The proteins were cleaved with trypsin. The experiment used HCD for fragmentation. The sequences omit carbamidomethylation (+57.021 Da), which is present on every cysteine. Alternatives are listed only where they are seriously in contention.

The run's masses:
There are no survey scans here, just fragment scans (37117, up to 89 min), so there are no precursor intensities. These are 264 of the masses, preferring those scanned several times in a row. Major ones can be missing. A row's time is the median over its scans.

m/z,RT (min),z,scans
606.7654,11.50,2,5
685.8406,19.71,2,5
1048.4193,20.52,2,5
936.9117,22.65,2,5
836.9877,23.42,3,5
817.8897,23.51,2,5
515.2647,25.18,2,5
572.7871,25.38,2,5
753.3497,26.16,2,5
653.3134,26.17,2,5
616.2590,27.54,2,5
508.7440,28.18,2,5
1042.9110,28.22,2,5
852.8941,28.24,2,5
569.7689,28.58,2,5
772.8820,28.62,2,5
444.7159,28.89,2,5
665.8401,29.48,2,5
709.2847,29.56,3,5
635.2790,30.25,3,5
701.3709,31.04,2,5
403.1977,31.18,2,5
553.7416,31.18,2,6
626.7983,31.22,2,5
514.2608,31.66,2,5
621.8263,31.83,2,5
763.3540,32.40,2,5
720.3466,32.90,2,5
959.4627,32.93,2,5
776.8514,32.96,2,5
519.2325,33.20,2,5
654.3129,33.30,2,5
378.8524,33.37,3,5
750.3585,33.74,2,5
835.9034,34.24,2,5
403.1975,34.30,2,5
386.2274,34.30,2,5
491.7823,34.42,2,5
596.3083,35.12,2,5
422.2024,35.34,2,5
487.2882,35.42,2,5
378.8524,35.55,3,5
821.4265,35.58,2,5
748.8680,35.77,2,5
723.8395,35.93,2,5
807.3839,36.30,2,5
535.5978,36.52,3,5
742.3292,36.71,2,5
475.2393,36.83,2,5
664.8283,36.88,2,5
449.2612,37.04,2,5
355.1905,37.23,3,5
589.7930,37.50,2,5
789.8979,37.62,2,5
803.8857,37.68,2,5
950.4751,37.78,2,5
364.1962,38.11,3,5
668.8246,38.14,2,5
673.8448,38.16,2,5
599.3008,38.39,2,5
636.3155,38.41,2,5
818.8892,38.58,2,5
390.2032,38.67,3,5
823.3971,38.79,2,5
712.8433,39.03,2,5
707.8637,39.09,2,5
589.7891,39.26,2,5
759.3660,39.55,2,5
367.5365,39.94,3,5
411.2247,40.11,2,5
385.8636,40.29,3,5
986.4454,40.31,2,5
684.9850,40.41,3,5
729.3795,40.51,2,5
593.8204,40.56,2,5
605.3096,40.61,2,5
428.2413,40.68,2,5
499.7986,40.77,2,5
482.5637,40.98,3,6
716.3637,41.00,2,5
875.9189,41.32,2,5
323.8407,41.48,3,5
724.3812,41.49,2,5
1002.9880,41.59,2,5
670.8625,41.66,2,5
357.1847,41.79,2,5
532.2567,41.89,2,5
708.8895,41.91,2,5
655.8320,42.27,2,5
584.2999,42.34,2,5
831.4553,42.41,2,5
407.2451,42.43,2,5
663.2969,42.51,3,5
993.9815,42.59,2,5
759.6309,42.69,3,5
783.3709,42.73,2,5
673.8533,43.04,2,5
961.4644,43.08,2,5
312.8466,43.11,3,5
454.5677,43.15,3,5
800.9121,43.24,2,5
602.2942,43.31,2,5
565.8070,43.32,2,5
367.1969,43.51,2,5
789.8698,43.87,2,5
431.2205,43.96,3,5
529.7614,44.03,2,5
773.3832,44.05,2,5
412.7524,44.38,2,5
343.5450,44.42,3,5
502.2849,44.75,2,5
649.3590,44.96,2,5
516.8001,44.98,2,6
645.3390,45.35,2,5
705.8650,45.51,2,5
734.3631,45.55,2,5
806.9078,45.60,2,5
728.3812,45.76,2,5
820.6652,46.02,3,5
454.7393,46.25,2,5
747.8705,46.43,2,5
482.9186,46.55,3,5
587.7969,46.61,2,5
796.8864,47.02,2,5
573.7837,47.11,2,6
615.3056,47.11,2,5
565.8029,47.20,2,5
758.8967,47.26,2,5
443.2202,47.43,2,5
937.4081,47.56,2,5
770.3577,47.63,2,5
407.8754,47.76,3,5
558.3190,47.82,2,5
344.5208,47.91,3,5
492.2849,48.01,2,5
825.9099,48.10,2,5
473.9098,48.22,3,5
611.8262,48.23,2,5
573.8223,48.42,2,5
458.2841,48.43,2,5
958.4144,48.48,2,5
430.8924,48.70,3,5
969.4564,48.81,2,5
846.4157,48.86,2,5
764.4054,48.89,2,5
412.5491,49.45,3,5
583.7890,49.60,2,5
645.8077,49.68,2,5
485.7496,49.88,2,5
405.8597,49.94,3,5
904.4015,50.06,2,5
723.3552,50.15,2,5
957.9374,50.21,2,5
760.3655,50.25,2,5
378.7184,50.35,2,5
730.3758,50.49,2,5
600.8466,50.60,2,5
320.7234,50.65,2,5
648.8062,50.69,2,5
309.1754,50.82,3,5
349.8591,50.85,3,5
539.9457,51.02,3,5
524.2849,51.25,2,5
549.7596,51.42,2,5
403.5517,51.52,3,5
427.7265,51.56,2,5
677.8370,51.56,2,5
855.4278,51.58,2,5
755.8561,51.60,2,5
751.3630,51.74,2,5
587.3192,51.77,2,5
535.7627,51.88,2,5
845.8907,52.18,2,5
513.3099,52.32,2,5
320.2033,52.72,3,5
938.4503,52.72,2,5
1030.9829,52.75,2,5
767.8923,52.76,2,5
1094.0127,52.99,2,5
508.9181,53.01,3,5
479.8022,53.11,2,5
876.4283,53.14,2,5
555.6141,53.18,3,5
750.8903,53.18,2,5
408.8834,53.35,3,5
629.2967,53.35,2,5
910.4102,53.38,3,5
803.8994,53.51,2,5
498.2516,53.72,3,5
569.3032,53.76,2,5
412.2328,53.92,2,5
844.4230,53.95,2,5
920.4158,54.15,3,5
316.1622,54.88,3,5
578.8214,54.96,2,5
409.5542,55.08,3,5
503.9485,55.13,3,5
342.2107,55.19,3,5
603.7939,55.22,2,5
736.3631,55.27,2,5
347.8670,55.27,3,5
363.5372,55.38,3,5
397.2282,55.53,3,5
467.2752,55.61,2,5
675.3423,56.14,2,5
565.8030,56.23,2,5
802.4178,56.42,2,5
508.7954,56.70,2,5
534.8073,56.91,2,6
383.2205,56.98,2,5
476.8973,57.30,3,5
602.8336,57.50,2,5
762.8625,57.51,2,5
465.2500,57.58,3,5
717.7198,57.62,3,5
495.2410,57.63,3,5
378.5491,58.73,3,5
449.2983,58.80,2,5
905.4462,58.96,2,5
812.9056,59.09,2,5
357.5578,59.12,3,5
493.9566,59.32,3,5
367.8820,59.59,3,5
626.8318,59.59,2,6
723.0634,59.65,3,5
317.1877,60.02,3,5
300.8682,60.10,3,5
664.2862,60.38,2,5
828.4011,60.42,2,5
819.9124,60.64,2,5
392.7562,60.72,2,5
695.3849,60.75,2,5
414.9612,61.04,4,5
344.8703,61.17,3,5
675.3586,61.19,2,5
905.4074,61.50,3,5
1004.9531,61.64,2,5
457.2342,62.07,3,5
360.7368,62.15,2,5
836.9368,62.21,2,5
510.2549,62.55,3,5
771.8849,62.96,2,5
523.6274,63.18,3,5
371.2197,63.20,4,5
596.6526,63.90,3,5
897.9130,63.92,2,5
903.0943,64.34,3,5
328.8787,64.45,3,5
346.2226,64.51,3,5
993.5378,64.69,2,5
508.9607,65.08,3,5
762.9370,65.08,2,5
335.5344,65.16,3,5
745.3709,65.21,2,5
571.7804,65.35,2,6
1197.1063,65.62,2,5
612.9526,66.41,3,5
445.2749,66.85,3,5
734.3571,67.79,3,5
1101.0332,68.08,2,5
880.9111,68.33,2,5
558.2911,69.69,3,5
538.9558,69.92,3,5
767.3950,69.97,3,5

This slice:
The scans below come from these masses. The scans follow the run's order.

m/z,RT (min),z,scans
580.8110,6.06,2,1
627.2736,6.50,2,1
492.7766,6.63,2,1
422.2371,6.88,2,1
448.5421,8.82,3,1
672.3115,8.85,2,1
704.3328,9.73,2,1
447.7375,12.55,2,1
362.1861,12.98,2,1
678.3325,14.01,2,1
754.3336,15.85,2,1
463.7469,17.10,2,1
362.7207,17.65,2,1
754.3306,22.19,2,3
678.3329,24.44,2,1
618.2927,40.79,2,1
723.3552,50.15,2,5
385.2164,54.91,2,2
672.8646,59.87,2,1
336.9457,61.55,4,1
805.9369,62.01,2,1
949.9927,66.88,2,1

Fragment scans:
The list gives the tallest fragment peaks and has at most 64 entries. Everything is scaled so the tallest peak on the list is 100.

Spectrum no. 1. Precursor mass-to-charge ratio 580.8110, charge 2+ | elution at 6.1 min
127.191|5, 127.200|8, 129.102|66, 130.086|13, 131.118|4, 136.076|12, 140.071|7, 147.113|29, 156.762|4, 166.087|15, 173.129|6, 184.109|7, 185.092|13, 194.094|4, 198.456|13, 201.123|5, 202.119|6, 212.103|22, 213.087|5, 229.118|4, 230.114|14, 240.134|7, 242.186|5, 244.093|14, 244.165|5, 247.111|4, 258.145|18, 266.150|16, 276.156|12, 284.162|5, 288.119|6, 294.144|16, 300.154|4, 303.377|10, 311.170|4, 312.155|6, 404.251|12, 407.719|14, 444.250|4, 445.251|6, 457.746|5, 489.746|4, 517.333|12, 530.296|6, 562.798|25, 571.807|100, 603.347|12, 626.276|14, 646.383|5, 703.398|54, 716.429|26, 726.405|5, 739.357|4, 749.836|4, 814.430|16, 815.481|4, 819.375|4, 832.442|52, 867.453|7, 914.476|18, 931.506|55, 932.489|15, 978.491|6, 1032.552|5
Peak annotations: 147.113: y1; 276.156: y2; 404.251: y3; 517.333: y4; 646.383: y5; 703.398: y6; 832.442: y7; 931.506: y8; 1032.552: y9; 230.114: b2; 129.102: y1-H2O; 130.086: y1-NH3; 258.145: y2-H2O; 814.430: y7-H2O; 407.719: y7-H2O^2; 914.476: y8-NH3; 457.746: y8-NH3^2; 212.103: b2-H2O; 213.087: b2-NH3; 311.170: b3-H2O; 312.155: b3-NH3; 626.276: b6-H2O; 739.357: b7-H2O; 867.453: b8-H2O; 202.119: a2; 571.807: p-H2O^2; 173.129: int TV-CO; 201.123: int TV; 229.118: int VE; 242.186: int LK; 300.154: int GEL
Likeliest peptide: QTVEGELKEK
Chance of being right: 0.99
Other contenders: none

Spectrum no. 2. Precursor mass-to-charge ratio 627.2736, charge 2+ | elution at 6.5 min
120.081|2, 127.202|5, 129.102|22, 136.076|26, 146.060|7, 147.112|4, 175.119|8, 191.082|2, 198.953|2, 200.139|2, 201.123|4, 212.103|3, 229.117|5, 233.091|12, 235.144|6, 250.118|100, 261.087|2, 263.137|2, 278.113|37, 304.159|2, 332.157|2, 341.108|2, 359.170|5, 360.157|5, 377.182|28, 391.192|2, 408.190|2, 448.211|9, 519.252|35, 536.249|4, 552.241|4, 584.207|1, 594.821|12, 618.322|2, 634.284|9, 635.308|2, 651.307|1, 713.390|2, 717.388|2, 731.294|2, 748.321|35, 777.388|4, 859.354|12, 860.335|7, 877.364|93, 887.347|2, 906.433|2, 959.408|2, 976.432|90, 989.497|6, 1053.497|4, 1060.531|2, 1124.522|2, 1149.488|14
Peak annotations: 175.119: y1; 304.159: y2; 391.192: y3; 448.211: y4; 519.252: y5; 634.284: y6; 748.321: y7; 877.364: y8; 976.432: y9; 278.113: b2; 377.182: b3; 731.294: y7-NH3; 859.354: y8-H2O; 860.335: y8-NH3; 959.408: y9-NH3; 261.087: b2-NH3; 359.170: b3-H2O; 360.157: b3-NH3; 250.118: a2; 201.123: int VE-CO; 229.117: int VE; 235.144: int YV-CO; 263.137: int YV; 136.076: Imm-Y
Likeliest peptide: NYVENDAGSER
Chance of being right: 0.99
Other contenders: none
Another precursor seems to contribute: KAFEAAVQNM[Oxidation]K, charge 2, m/z 626.82; its peaks: 147.112: y1; 200.139: b2; 408.190: y3; 536.249: y4; 618.322: b6; 717.388: b7; 777.388: y7; 906.433: y8; 1053.497: y9

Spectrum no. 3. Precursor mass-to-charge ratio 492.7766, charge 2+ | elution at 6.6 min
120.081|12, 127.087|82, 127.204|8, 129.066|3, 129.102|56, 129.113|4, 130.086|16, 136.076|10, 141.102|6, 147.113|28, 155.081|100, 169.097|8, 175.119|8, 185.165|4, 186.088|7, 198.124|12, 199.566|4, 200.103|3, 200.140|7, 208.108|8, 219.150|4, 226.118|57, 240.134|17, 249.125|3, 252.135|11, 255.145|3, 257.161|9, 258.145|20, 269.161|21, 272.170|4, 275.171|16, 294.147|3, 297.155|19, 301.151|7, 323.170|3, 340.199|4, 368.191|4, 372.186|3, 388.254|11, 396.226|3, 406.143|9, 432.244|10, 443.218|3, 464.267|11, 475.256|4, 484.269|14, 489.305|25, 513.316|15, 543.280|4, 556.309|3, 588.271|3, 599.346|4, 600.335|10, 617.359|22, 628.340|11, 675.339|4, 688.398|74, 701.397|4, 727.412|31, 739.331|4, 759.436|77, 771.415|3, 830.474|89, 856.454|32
Peak annotations: 147.113: y1; 275.171: y2; 388.254: y3; 489.305: y4; 617.359: y5; 688.398: y6; 759.436: y7; 830.474: y8; 464.267: y9^2; 155.081: b2; 226.118: b3; 297.155: b4; 368.191: b5; 129.102: y1-H2O; 130.086: y1-NH3; 257.161: y2-H2O; 258.145: y2-NH3; 599.346: y5-H2O; 600.335: y5-NH3; 208.108: b3-H2O; 127.087: a2; 198.124: a3; 269.161: a4; 340.199: a5; 141.102: int PA-CO; 169.097: int PA; 200.103: int AQ; 240.134: int PAA; 301.151: int AQT; 372.186: int AAQT
Likeliest peptide: GPAAAQTLQK
Chance of being right: 0.99
Other contenders: none

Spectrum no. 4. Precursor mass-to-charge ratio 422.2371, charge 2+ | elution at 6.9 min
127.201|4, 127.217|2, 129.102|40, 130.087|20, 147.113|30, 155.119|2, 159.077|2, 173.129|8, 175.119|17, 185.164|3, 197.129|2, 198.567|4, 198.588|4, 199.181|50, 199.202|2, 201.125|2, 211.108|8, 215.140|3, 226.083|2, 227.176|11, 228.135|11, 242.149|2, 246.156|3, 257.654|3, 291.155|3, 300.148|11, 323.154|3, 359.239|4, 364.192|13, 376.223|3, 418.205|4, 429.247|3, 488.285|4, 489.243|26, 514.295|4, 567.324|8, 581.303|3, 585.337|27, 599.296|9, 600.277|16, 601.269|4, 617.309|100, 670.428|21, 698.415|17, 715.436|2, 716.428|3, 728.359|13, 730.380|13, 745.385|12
Peak annotations: -
Likeliest peptide: no confident match

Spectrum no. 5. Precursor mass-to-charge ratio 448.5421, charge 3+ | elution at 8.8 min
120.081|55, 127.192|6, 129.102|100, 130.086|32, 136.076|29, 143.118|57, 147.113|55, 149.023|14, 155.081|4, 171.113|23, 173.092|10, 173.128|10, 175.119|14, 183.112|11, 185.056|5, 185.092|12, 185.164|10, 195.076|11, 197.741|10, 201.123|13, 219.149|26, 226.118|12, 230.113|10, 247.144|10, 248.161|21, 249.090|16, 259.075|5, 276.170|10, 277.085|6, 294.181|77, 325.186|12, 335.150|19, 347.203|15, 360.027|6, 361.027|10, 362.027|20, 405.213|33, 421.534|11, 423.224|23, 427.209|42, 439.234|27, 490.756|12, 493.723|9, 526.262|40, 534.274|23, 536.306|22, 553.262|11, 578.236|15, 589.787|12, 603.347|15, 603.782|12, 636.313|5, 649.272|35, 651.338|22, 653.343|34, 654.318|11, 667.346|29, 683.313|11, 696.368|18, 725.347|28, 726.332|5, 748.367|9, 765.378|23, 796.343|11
Peak annotations: 147.113: y1; 294.181: y2; 423.224: y3; 536.306: y4; 651.338: y5; 765.378: y6; 490.756: y8^2; 534.274: y9^2; 277.085: b2; 129.102: y1-H2O; 130.086: y1-NH3; 276.170: y2-H2O; 405.213: y3-H2O; 589.787: y10-H2O^2; 259.075: b2-H2O; 249.090: a2; 427.209: p-CH4SO^3; 120.081: Imm-F
Likeliest peptide: M[Oxidation]ESSKNDLEFK
Chance of being right: 0.99
Other contenders: none

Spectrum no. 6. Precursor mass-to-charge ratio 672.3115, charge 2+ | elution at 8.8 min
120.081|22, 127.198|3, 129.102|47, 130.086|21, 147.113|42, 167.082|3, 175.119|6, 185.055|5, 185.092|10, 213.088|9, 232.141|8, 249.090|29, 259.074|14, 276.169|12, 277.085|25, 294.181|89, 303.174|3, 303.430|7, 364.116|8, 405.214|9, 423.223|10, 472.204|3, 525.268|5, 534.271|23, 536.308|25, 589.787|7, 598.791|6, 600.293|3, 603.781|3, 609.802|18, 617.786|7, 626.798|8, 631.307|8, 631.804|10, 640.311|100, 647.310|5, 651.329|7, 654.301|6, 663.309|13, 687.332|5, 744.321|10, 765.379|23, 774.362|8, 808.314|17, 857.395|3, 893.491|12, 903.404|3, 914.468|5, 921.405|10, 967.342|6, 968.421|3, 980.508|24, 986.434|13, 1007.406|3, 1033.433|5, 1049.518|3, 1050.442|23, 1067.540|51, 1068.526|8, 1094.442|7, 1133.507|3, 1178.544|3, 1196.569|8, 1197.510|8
The same neutral mass as scan 5, in a different charge state and at about the same time. Shared peaks include scan 5's b2, y1, y2, y3, y4, y5, y6 and y9^2.
Peak annotations: 147.113: y1; 294.181: y2; 423.223: y3; 536.308: y4; 651.329: y5; 765.379: y6; 980.508: y8; 1067.540: y9; 534.271: y9^2; 1196.569: y10; 598.791: y10^2; 277.085: b2; 364.116: b3; 808.314: b7; 921.405: b8; 1050.442: b9; 1197.510: b10; 129.102: y1-H2O; 130.086: y1-NH3; 276.169: y2-H2O; 405.214: y3-H2O; 1049.518: y9-H2O; 525.268: y9-H2O^2; 589.787: y10-H2O^2; 213.088: b2-CH4SO; 259.074: b2-H2O; 857.395: b8-CH4SO; 1133.507: b10-CH4SO; 249.090: a2; 640.311: p-CH4SO^2; 663.309: p-H2O^2; 472.204: int NDLE; 120.081: Imm-F
Likeliest peptide: M[Oxidation]ESSKNDLEFK
Chance of being right: 0.99
Other contenders: none

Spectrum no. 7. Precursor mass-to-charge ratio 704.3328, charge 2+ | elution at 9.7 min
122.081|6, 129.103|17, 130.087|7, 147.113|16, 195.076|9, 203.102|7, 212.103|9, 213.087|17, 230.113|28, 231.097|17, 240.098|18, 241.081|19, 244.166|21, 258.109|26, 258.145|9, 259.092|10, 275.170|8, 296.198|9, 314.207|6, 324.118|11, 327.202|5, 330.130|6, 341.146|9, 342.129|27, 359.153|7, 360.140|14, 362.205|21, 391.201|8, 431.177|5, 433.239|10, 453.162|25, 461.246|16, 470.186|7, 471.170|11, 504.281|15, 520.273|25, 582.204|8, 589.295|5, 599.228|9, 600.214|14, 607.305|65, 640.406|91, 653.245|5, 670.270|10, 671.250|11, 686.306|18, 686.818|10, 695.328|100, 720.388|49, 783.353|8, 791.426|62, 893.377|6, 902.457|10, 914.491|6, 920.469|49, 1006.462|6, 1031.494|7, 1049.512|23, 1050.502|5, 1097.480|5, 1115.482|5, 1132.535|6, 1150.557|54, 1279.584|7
Peak annotations: 147.113: y1; 275.170: y2; 362.205: y3; 433.239: y4; 520.273: y5; 607.305: y6; 720.388: y7; 791.426: y8; 920.469: y9; 1049.512: y10; 1150.557: y11; 258.109: b2; 359.153: b3; 129.103: y1-H2O; 130.087: y1-NH3; 258.145: y2-NH3; 589.295: y6-H2O; 902.457: y9-H2O; 1031.494: y10-H2O; 240.098: b2-H2O; 241.081: b2-NH3; 341.146: b3-H2O; 342.129: b3-NH3; 470.186: b4-H2O; 471.170: b4-NH3; 599.228: b5-H2O; 600.214: b5-NH3; 670.270: b6-H2O; 671.250: b6-NH3; 783.353: b7-H2O; 1115.482: b11-H2O; 230.113: a2; 695.328: p-H2O^2; 203.102: int ET-CO; 213.087: int ET-H2O; 231.097: int ET; 259.092: int EE; 330.130: int EEA; 360.140: int ETE; 431.177: int TEEA
Likeliest peptide: QETEEALSSASQK
Chance of being right: 0.99
Other contenders: none

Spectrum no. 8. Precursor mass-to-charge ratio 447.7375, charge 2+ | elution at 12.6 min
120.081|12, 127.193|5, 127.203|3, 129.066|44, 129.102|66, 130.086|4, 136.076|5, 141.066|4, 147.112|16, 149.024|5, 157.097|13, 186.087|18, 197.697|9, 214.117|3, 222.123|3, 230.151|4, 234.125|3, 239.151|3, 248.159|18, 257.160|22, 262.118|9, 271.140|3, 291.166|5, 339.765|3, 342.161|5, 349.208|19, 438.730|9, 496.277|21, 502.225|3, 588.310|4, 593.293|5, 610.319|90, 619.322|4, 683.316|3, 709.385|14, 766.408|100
Peak annotations: 147.112: y1; 248.159: y2; 349.208: y3; 496.277: y4; 610.319: y5; 709.385: y6; 766.408: y7; 129.066: b2; 186.087: b3; 129.102: y1-H2O; 130.086: y1-NH3; 230.151: y2-H2O; 593.293: y5-NH3; 438.730: p-H2O^2; 157.097: int GV; 214.117: int VN; 234.125: int NF-CO; 262.118: int NF; 271.140: int GVN; 120.081: Imm-F
Likeliest peptide: GAGVNFTTK
Chance of being right: 0.99
Other contenders: none

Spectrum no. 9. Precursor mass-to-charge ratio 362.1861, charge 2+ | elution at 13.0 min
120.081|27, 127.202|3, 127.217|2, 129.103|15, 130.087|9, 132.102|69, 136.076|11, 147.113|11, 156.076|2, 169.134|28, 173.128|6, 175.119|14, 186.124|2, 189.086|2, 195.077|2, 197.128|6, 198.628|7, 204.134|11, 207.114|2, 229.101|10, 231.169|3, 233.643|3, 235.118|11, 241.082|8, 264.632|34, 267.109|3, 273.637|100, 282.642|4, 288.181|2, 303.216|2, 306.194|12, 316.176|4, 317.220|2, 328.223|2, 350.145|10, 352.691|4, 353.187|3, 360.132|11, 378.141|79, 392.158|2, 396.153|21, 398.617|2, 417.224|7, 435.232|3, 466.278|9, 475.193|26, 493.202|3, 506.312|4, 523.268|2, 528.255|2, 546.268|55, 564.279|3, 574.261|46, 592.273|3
Peak annotations: -
Likeliest peptide: no confident match

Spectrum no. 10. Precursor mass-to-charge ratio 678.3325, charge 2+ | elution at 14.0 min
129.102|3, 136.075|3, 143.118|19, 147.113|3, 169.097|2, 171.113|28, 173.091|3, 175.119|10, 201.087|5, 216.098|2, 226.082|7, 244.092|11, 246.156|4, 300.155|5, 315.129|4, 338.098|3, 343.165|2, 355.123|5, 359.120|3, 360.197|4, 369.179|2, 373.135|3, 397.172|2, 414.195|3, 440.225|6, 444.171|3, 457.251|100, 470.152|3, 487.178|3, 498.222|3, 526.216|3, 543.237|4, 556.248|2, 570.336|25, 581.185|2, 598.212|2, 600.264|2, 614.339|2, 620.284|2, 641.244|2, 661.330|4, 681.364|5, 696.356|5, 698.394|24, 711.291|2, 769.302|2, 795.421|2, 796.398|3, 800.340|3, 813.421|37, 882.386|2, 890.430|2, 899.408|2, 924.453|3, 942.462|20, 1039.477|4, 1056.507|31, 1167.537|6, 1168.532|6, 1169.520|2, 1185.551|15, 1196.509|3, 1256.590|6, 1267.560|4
Peak annotations: 175.119: y1; 246.156: y2; 360.197: y3; 457.251: y4; 570.336: y5; 698.394: y6; 813.421: y7; 942.462: y8; 1056.507: y9; 1185.551: y10; 1256.590: y11; 171.113: b2; 300.155: b3; 414.195: b4; 543.237: b5; 899.408: b8; 440.225: y4-NH3; 681.364: y6-NH3; 796.398: y7-NH3; 924.453: y8-H2O; 1039.477: y9-NH3; 1167.537: y10-H2O; 1168.532: y10-NH3; 620.284: y11-NH3^2; 397.172: b4-NH3; 526.216: b5-NH3; 641.244: b6-NH3; 769.302: b7-NH3; 882.386: b8-NH3; 143.118: a2; 173.091: int AE-CO; 201.087: int AE; 216.098: int EN-CO; 226.082: int EN-H2O; 244.092: int EN; 315.129: int AEN; 355.123: int ENE-H2O; 359.120: int NED; 373.135: int ENE; 444.171: int AENE; 487.178: int NEDQ
Likeliest peptide: VAENEDQLPNAR
Chance of being right: 0.99
Other contenders: none

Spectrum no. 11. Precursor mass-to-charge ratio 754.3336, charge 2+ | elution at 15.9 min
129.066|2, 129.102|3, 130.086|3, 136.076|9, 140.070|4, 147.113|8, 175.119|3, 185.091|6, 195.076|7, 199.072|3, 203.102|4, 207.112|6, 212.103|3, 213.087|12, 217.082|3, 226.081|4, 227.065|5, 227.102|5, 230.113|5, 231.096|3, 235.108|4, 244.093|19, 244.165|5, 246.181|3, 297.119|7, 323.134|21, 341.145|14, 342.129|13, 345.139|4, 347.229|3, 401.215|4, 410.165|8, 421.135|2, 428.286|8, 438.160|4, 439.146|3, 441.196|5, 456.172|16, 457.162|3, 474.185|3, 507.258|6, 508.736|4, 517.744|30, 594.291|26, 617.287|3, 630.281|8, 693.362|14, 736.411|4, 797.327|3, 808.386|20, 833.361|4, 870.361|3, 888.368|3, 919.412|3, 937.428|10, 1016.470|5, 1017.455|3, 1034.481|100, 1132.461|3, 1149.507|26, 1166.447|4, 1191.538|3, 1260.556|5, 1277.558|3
Peak annotations: 147.113: y1; 246.181: y2; 347.229: y3; 507.258: y4; 594.291: y5; 693.362: y6; 808.386: y7; 937.428: y8; 1034.481: y9; 517.744: y9^2; 1149.507: y10; 1277.558: y11; 231.096: b2; 474.185: b4; 129.102: y1-H2O; 130.086: y1-NH3; 919.412: y8-H2O; 1016.470: y9-H2O; 1017.455: y9-NH3; 508.736: y9-H2O^2; 630.281: y11-H2O^2; 213.087: b2-H2O; 341.145: b3-H2O; 342.129: b3-NH3; 456.172: b4-H2O; 203.102: a2; 212.103: int TQ-H2O; 227.102: int PE; 230.113: int TQ; 244.093: int QD; 345.139: int TQD; 441.196: int PEDV
Likeliest peptide: ETQDPEDVSCTVK
Chance of being right: 0.99
Other contenders: none

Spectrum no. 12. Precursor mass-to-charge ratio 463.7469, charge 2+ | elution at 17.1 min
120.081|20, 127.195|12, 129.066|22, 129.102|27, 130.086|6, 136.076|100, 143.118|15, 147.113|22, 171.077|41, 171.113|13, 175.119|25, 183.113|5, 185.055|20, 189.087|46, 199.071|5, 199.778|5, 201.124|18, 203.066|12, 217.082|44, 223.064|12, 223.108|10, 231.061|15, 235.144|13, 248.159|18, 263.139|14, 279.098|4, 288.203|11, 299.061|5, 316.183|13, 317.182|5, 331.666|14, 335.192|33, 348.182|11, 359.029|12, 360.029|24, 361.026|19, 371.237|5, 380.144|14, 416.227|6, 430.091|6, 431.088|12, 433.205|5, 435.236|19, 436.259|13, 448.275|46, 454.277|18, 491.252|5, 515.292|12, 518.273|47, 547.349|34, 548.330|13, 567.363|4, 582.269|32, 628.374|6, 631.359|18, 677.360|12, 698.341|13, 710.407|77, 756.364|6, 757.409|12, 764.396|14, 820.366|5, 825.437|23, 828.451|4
Peak annotations: 147.113: y1; 248.159: y2; 335.192: y3; 448.275: y4; 547.349: y5; 710.407: y6; 825.437: y7; 217.082: b2; 380.144: b3; 129.102: y1-H2O; 130.086: y1-NH3; 317.182: y3-H2O; 199.071: b2-H2O; 189.087: a2; 183.113: int LS-H2O; 201.124: int LS; 235.144: int YV-CO; 263.139: int YV; 279.098: int DY; 491.252: int DYVL; 136.076: Imm-Y
Likeliest peptide: TDYVLSTK
Chance of being right: 0.99
Other contenders: none

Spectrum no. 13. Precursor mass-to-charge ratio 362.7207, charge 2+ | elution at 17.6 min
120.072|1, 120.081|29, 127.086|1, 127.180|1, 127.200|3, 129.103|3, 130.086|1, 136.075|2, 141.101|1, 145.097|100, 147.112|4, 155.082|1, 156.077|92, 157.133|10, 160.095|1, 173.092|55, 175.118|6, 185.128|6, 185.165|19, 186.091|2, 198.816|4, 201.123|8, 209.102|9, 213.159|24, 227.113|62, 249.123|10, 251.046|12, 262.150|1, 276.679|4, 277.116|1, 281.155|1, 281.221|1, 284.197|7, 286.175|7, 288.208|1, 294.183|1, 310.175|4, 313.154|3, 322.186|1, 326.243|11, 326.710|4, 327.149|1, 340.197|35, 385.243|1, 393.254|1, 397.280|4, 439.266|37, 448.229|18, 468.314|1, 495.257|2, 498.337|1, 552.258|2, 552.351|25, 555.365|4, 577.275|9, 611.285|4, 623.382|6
Peak annotations: 156.077: y1; 227.113: y2; 340.197: y3; 439.266: y4; 552.351: y5; 276.679: y5^2; 623.382: y6; 173.092: b2; 286.175: b3; 385.243: b4; 209.102: y2-H2O; 322.186: y3-H2O; 155.082: b2-H2O; 145.097: a2; 157.133: int AI-CO; 185.128: int AI; 185.165: int IV-CO; 213.159: int IV; 284.197: int AIV; 326.243: int IVI; 397.280: int AIVI
Likeliest peptide: TAIVIAH
Chance of being right: 0.99
Other contenders: none

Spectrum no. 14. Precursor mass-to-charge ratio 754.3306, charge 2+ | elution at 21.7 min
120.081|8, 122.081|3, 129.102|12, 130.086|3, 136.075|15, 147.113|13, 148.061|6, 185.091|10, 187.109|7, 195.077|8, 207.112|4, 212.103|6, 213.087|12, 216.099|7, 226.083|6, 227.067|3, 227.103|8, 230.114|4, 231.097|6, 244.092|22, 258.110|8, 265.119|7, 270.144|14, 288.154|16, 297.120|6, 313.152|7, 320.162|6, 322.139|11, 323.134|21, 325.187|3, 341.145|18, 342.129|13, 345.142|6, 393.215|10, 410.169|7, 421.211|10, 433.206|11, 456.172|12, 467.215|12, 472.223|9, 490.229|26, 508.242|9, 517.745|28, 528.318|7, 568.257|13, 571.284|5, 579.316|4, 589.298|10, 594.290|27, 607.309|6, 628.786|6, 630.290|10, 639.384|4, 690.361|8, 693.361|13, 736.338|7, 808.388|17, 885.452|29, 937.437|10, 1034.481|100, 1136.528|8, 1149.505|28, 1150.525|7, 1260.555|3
Same precursor as scan 11, but 6 min later. Shared peaks include scan 11's y1, y5, y6, y7, y8, y9, y9^2 and y10.
Peak annotations: 147.113: y1; 594.290: y5; 693.361: y6; 808.388: y7; 937.437: y8; 1034.481: y9; 517.745: y9^2; 1149.505: y10; 231.097: b2; 129.102: y1-H2O; 130.086: y1-NH3; 490.229: y4-NH3; 213.087: b2-H2O; 341.145: b3-H2O; 342.129: b3-NH3; 456.172: b4-H2O; 187.109: int VS; 212.103: int TQ-H2O; 216.099: int QD-CO; 227.103: int PE; 230.114: int TQ; 244.092: int QD; 345.142: int TQD
Likeliest peptide: ETQDPEDVSCTVK
Chance of being right: 0.99
Other contenders: none

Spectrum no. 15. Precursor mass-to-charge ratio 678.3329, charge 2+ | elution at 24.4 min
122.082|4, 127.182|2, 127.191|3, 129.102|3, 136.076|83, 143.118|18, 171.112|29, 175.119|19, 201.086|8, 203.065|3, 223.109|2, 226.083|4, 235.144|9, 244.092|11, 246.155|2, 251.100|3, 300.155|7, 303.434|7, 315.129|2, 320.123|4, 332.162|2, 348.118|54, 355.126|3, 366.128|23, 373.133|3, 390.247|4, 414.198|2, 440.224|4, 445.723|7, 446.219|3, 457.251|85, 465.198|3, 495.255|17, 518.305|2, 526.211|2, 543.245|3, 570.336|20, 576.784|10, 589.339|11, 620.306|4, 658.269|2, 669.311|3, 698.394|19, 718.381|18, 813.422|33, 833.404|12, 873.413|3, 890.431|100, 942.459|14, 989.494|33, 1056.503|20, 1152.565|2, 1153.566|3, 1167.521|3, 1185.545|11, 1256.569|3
The same precursor as scan 10, but 10 min later. The peaks in common include scan 10's y2, y4, y5, y6, y7, y8, y9 and y10.
Peak annotations: 175.119: y1; 246.155: y2; 457.251: y4; 570.336: y5; 698.394: y6; 813.422: y7; 942.459: y8; 1056.503: y9; 1185.545: y10; 171.112: b2; 300.155: b3; 414.198: b4; 543.245: b5; 658.269: b6; 440.224: y4-NH3; 526.211: b5-NH3; 143.118: a2; 315.129: int AEN; 355.126: int ENE-H2O; 373.133: int ENE
Likeliest peptide: VAENEDQLPNAR
Chance of being right: 0.99
Other contenders: none

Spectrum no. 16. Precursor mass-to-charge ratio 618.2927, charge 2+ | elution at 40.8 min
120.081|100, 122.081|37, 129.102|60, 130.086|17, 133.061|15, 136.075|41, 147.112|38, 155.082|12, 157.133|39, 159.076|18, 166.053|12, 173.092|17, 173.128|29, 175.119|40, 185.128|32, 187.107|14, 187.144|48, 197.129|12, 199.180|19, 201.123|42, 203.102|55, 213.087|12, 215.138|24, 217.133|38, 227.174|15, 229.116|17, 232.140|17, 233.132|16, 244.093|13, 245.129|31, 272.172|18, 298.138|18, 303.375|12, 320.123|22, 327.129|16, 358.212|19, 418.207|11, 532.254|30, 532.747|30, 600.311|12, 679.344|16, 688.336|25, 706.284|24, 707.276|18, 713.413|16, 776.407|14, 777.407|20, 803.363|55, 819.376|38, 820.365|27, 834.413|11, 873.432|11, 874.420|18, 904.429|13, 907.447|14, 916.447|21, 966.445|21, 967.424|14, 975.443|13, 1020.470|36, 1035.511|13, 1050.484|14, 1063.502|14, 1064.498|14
Peak annotations: -
Likeliest peptide: unidentified

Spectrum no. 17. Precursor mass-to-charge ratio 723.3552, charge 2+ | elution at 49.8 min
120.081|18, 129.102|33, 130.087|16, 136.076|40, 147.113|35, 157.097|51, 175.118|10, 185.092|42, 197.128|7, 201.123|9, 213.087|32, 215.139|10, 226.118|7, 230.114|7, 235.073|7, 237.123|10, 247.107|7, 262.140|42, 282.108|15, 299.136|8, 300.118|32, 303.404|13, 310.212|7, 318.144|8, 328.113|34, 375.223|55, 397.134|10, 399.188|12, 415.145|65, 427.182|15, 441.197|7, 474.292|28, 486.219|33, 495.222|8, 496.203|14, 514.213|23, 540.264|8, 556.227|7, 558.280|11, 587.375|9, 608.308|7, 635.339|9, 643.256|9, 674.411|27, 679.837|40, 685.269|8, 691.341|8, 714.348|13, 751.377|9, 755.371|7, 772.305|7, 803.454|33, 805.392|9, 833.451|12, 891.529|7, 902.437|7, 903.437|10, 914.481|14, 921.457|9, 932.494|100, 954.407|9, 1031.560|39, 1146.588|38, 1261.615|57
Peak annotations: 147.113: y1; 262.140: y2; 375.223: y3; 474.292: y4; 587.375: y5; 674.411: y6; 803.454: y7; 932.494: y8; 1031.560: y9; 1146.588: y10; 1261.615: y11; 679.837: y12^2; 185.092: b2; 300.118: b3; 415.145: b4; 514.213: b5; 643.256: b6; 772.305: b7; 129.102: y1-H2O; 130.087: y1-NH3; 914.481: y8-H2O; 282.108: b3-H2O; 397.134: b4-H2O; 496.203: b5-H2O; 954.407: b9-H2O; 157.097: a2; 486.219: a5; 714.348: p-H2O^2; 201.123: int SI; 213.087: int PD; 328.113: int PDD; 427.182: int PDDV; 556.227: int PDDVE; 685.269: int PDDVEE
Likeliest peptide: SPDDVEESIVLDK
Chance of being right: 0.99
Other contenders: none

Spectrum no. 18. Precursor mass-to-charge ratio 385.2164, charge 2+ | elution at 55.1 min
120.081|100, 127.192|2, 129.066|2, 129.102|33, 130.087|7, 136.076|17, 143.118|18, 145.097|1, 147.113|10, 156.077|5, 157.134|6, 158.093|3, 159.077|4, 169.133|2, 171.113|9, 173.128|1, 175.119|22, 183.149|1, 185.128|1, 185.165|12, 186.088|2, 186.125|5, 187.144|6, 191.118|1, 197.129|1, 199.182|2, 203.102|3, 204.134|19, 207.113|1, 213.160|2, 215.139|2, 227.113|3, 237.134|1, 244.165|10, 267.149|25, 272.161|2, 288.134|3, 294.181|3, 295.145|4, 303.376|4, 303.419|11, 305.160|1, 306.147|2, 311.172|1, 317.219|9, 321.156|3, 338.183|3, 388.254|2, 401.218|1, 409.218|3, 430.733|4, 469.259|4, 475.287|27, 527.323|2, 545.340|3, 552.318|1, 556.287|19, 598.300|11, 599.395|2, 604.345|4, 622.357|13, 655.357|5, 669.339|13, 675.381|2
Peak annotations: 147.113: y1; 204.134: y2; 317.219: y3; 388.254: y4; 475.287: y5; 622.357: y6; 295.145: b2; 129.102: y1-H2O; 130.087: y1-NH3; 186.125: y2-H2O; 604.345: y6-H2O; 267.149: a2; 143.118: int IG-CO; 157.134: int AI-CO; 159.077: int SA; 171.113: int IG; 185.128: int AI; 272.161: int SAI; 288.134: int FSA-H2O; 306.147: int FSA; 120.081: Imm-F
Likeliest peptide: FFSAIGK
Chance of being right: 0.99
Other contenders: none

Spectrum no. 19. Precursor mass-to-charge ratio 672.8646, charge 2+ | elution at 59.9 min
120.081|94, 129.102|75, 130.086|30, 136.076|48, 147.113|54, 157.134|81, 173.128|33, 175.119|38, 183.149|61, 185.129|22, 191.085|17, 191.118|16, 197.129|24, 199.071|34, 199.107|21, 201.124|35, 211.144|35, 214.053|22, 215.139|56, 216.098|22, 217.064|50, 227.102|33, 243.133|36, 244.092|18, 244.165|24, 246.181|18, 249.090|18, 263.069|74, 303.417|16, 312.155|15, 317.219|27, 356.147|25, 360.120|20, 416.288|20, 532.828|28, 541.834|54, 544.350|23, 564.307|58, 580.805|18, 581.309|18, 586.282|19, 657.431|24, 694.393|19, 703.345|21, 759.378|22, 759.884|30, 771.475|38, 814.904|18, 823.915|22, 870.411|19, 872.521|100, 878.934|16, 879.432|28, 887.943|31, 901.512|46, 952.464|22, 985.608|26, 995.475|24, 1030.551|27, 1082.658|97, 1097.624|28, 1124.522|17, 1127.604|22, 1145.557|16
Peak annotations: 147.113: y1; 246.181: y2; 317.219: y3; 416.288: y4; 544.350: y5; 657.431: y6; 771.475: y7; 872.521: y8; 985.608: y9; 1082.658: y10; 541.834: y10^2; 263.069: b2; 360.120: b3; 129.102: y1-H2O; 130.086: y1-NH3; 532.828: y10-H2O^2; 199.071: b2-CH4SO
Likeliest peptide: M[Oxidation]DPLTNLQVAVK
Chance of being right: 0.99
Other contenders: none

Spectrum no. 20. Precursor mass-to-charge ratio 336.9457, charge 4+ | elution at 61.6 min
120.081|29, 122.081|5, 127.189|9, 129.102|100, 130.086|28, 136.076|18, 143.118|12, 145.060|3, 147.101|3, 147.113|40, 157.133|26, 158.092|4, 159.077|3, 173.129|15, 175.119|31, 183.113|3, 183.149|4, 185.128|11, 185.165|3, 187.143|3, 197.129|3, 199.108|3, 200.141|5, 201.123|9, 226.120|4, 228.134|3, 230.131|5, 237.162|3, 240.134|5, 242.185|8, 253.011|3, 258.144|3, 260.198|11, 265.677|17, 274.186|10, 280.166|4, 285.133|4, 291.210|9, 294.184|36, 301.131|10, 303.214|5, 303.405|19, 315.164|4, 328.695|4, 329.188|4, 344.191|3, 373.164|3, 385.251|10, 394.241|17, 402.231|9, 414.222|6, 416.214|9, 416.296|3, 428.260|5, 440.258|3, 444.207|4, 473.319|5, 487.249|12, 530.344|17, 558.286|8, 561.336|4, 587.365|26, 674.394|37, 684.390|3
Peak annotations: 175.119: y1; 303.214: y2; 416.296: y3; 473.319: y4; 237.162: y4^2; 530.344: y5; 265.677: y5^2; 587.365: y6; 294.184: y6^2; 674.394: y7; 394.241: y8^2; 200.141: b2; 315.164: b3; 416.214: b4; 487.249: b5; 558.286: b6; 158.092: y1-NH3; 328.695: y7-H2O^2; 329.188: y7-NH3^2; 183.113: b2-NH3; 228.134: int GGL; 240.134: int LSG-H2O; 258.144: int LSG
Likeliest peptide: AKDTAALSGGGLKR
Chance of being right: 0.99
Other contenders: none

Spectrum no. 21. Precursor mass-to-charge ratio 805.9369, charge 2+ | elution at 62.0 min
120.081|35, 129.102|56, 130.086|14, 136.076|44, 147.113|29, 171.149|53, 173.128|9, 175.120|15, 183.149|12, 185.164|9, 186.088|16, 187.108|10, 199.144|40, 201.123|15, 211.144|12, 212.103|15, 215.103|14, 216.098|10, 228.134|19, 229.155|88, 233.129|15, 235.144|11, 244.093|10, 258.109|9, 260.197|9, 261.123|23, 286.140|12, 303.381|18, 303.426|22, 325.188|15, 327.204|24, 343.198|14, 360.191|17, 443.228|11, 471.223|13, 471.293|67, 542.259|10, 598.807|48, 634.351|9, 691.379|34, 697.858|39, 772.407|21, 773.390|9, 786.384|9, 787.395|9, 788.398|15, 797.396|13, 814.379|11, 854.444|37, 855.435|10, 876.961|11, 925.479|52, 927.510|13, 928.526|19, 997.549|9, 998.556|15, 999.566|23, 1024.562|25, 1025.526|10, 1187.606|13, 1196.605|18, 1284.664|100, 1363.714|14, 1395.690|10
Peak annotations: 147.113: y1; 260.197: y2; 471.293: y4; 634.351: y5; 691.379: y6; 854.444: y7; 925.479: y8; 1187.606: y10; 1284.664: y11; 199.144: b2; 327.204: b3; 129.102: y1-H2O; 130.086: y1-NH3; 1395.690: y12-NH3; 171.149: a2; 325.188: int VQP; 360.191: int PYV; 136.076: Imm-Y
Likeliest peptide: VVQPYVAYGYPNLK
Chance of being right: 0.99
Other contenders: none

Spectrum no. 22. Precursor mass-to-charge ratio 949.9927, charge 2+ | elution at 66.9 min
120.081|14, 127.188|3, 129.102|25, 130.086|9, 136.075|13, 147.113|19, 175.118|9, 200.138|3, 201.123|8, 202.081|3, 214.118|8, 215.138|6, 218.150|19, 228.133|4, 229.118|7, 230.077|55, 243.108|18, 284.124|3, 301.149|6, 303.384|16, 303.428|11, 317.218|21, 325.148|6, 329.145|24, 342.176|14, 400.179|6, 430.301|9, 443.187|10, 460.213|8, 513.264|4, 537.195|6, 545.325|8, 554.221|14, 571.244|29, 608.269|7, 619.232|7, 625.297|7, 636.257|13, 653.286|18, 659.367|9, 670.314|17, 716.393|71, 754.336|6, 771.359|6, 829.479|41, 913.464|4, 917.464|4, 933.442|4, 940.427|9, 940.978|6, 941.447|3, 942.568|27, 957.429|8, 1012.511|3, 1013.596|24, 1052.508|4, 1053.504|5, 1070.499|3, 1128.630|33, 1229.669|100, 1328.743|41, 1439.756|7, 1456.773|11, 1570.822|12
Peak annotations: 147.113: y1; 218.150: y2; 317.218: y3; 430.301: y4; 545.325: y5; 659.367: y6; 716.393: y7; 829.479: y8; 942.568: y9; 1013.596: y10; 1128.630: y11; 1229.669: y12; 1328.743: y13; 1456.773: y14; 1570.822: y15; 230.077: b2; 329.145: b3; 443.187: b4; 571.244: b5; 670.314: b6; 771.359: b7; 957.429: b9; 1070.499: b10; 129.102: y1-H2O; 130.086: y1-NH3; 200.138: y2-H2O; 201.123: y2-NH3; 1439.756: y14-NH3; 554.221: b5-NH3; 653.286: b6-NH3; 754.336: b7-NH3; 1052.508: b10-H2O; 1053.504: b10-NH3; 202.081: a2; 301.149: a3; 940.978: p-H2O^2; 214.118: int NV; 228.133: int QV; 229.118: int DI; 243.108: int NQ; 342.176: int VNQ; 400.179: int LGND
Likeliest peptide: DNVNQVTDALLGNDIVAK
Chance of being right: 0.99
Other contenders: none

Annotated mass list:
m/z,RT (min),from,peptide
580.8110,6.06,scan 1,QTVEGELKEK
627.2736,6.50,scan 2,NYVENDAGSER
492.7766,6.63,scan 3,GPAAAQTLQK
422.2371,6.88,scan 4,unlabelled
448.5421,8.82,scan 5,M[Oxidation]ESSKNDLEFK
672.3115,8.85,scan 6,M[Oxidation]ESSKNDLEFK
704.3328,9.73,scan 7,QETEEALSSASQK
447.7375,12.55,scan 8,GAGVNFTTK
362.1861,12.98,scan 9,unlabelled
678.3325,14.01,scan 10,VAENEDQLPNAR
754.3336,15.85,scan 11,ETQDPEDVSCTVK
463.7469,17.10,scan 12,TDYVLSTK
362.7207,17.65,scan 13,TAIVIAH
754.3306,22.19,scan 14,ETQDPEDVSCTVK
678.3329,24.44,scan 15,VAENEDQLPNAR
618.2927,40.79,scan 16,unlabelled
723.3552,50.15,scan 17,SPDDVEESIVLDK
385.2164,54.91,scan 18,FFSAIGK
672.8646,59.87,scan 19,M[Oxidation]DPLTNLQVAVK
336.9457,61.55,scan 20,AKDTAALSGGGLKR
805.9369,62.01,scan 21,VVQPYVAYGYPNLK
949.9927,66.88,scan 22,DNVNQVTDALLGNDIVAK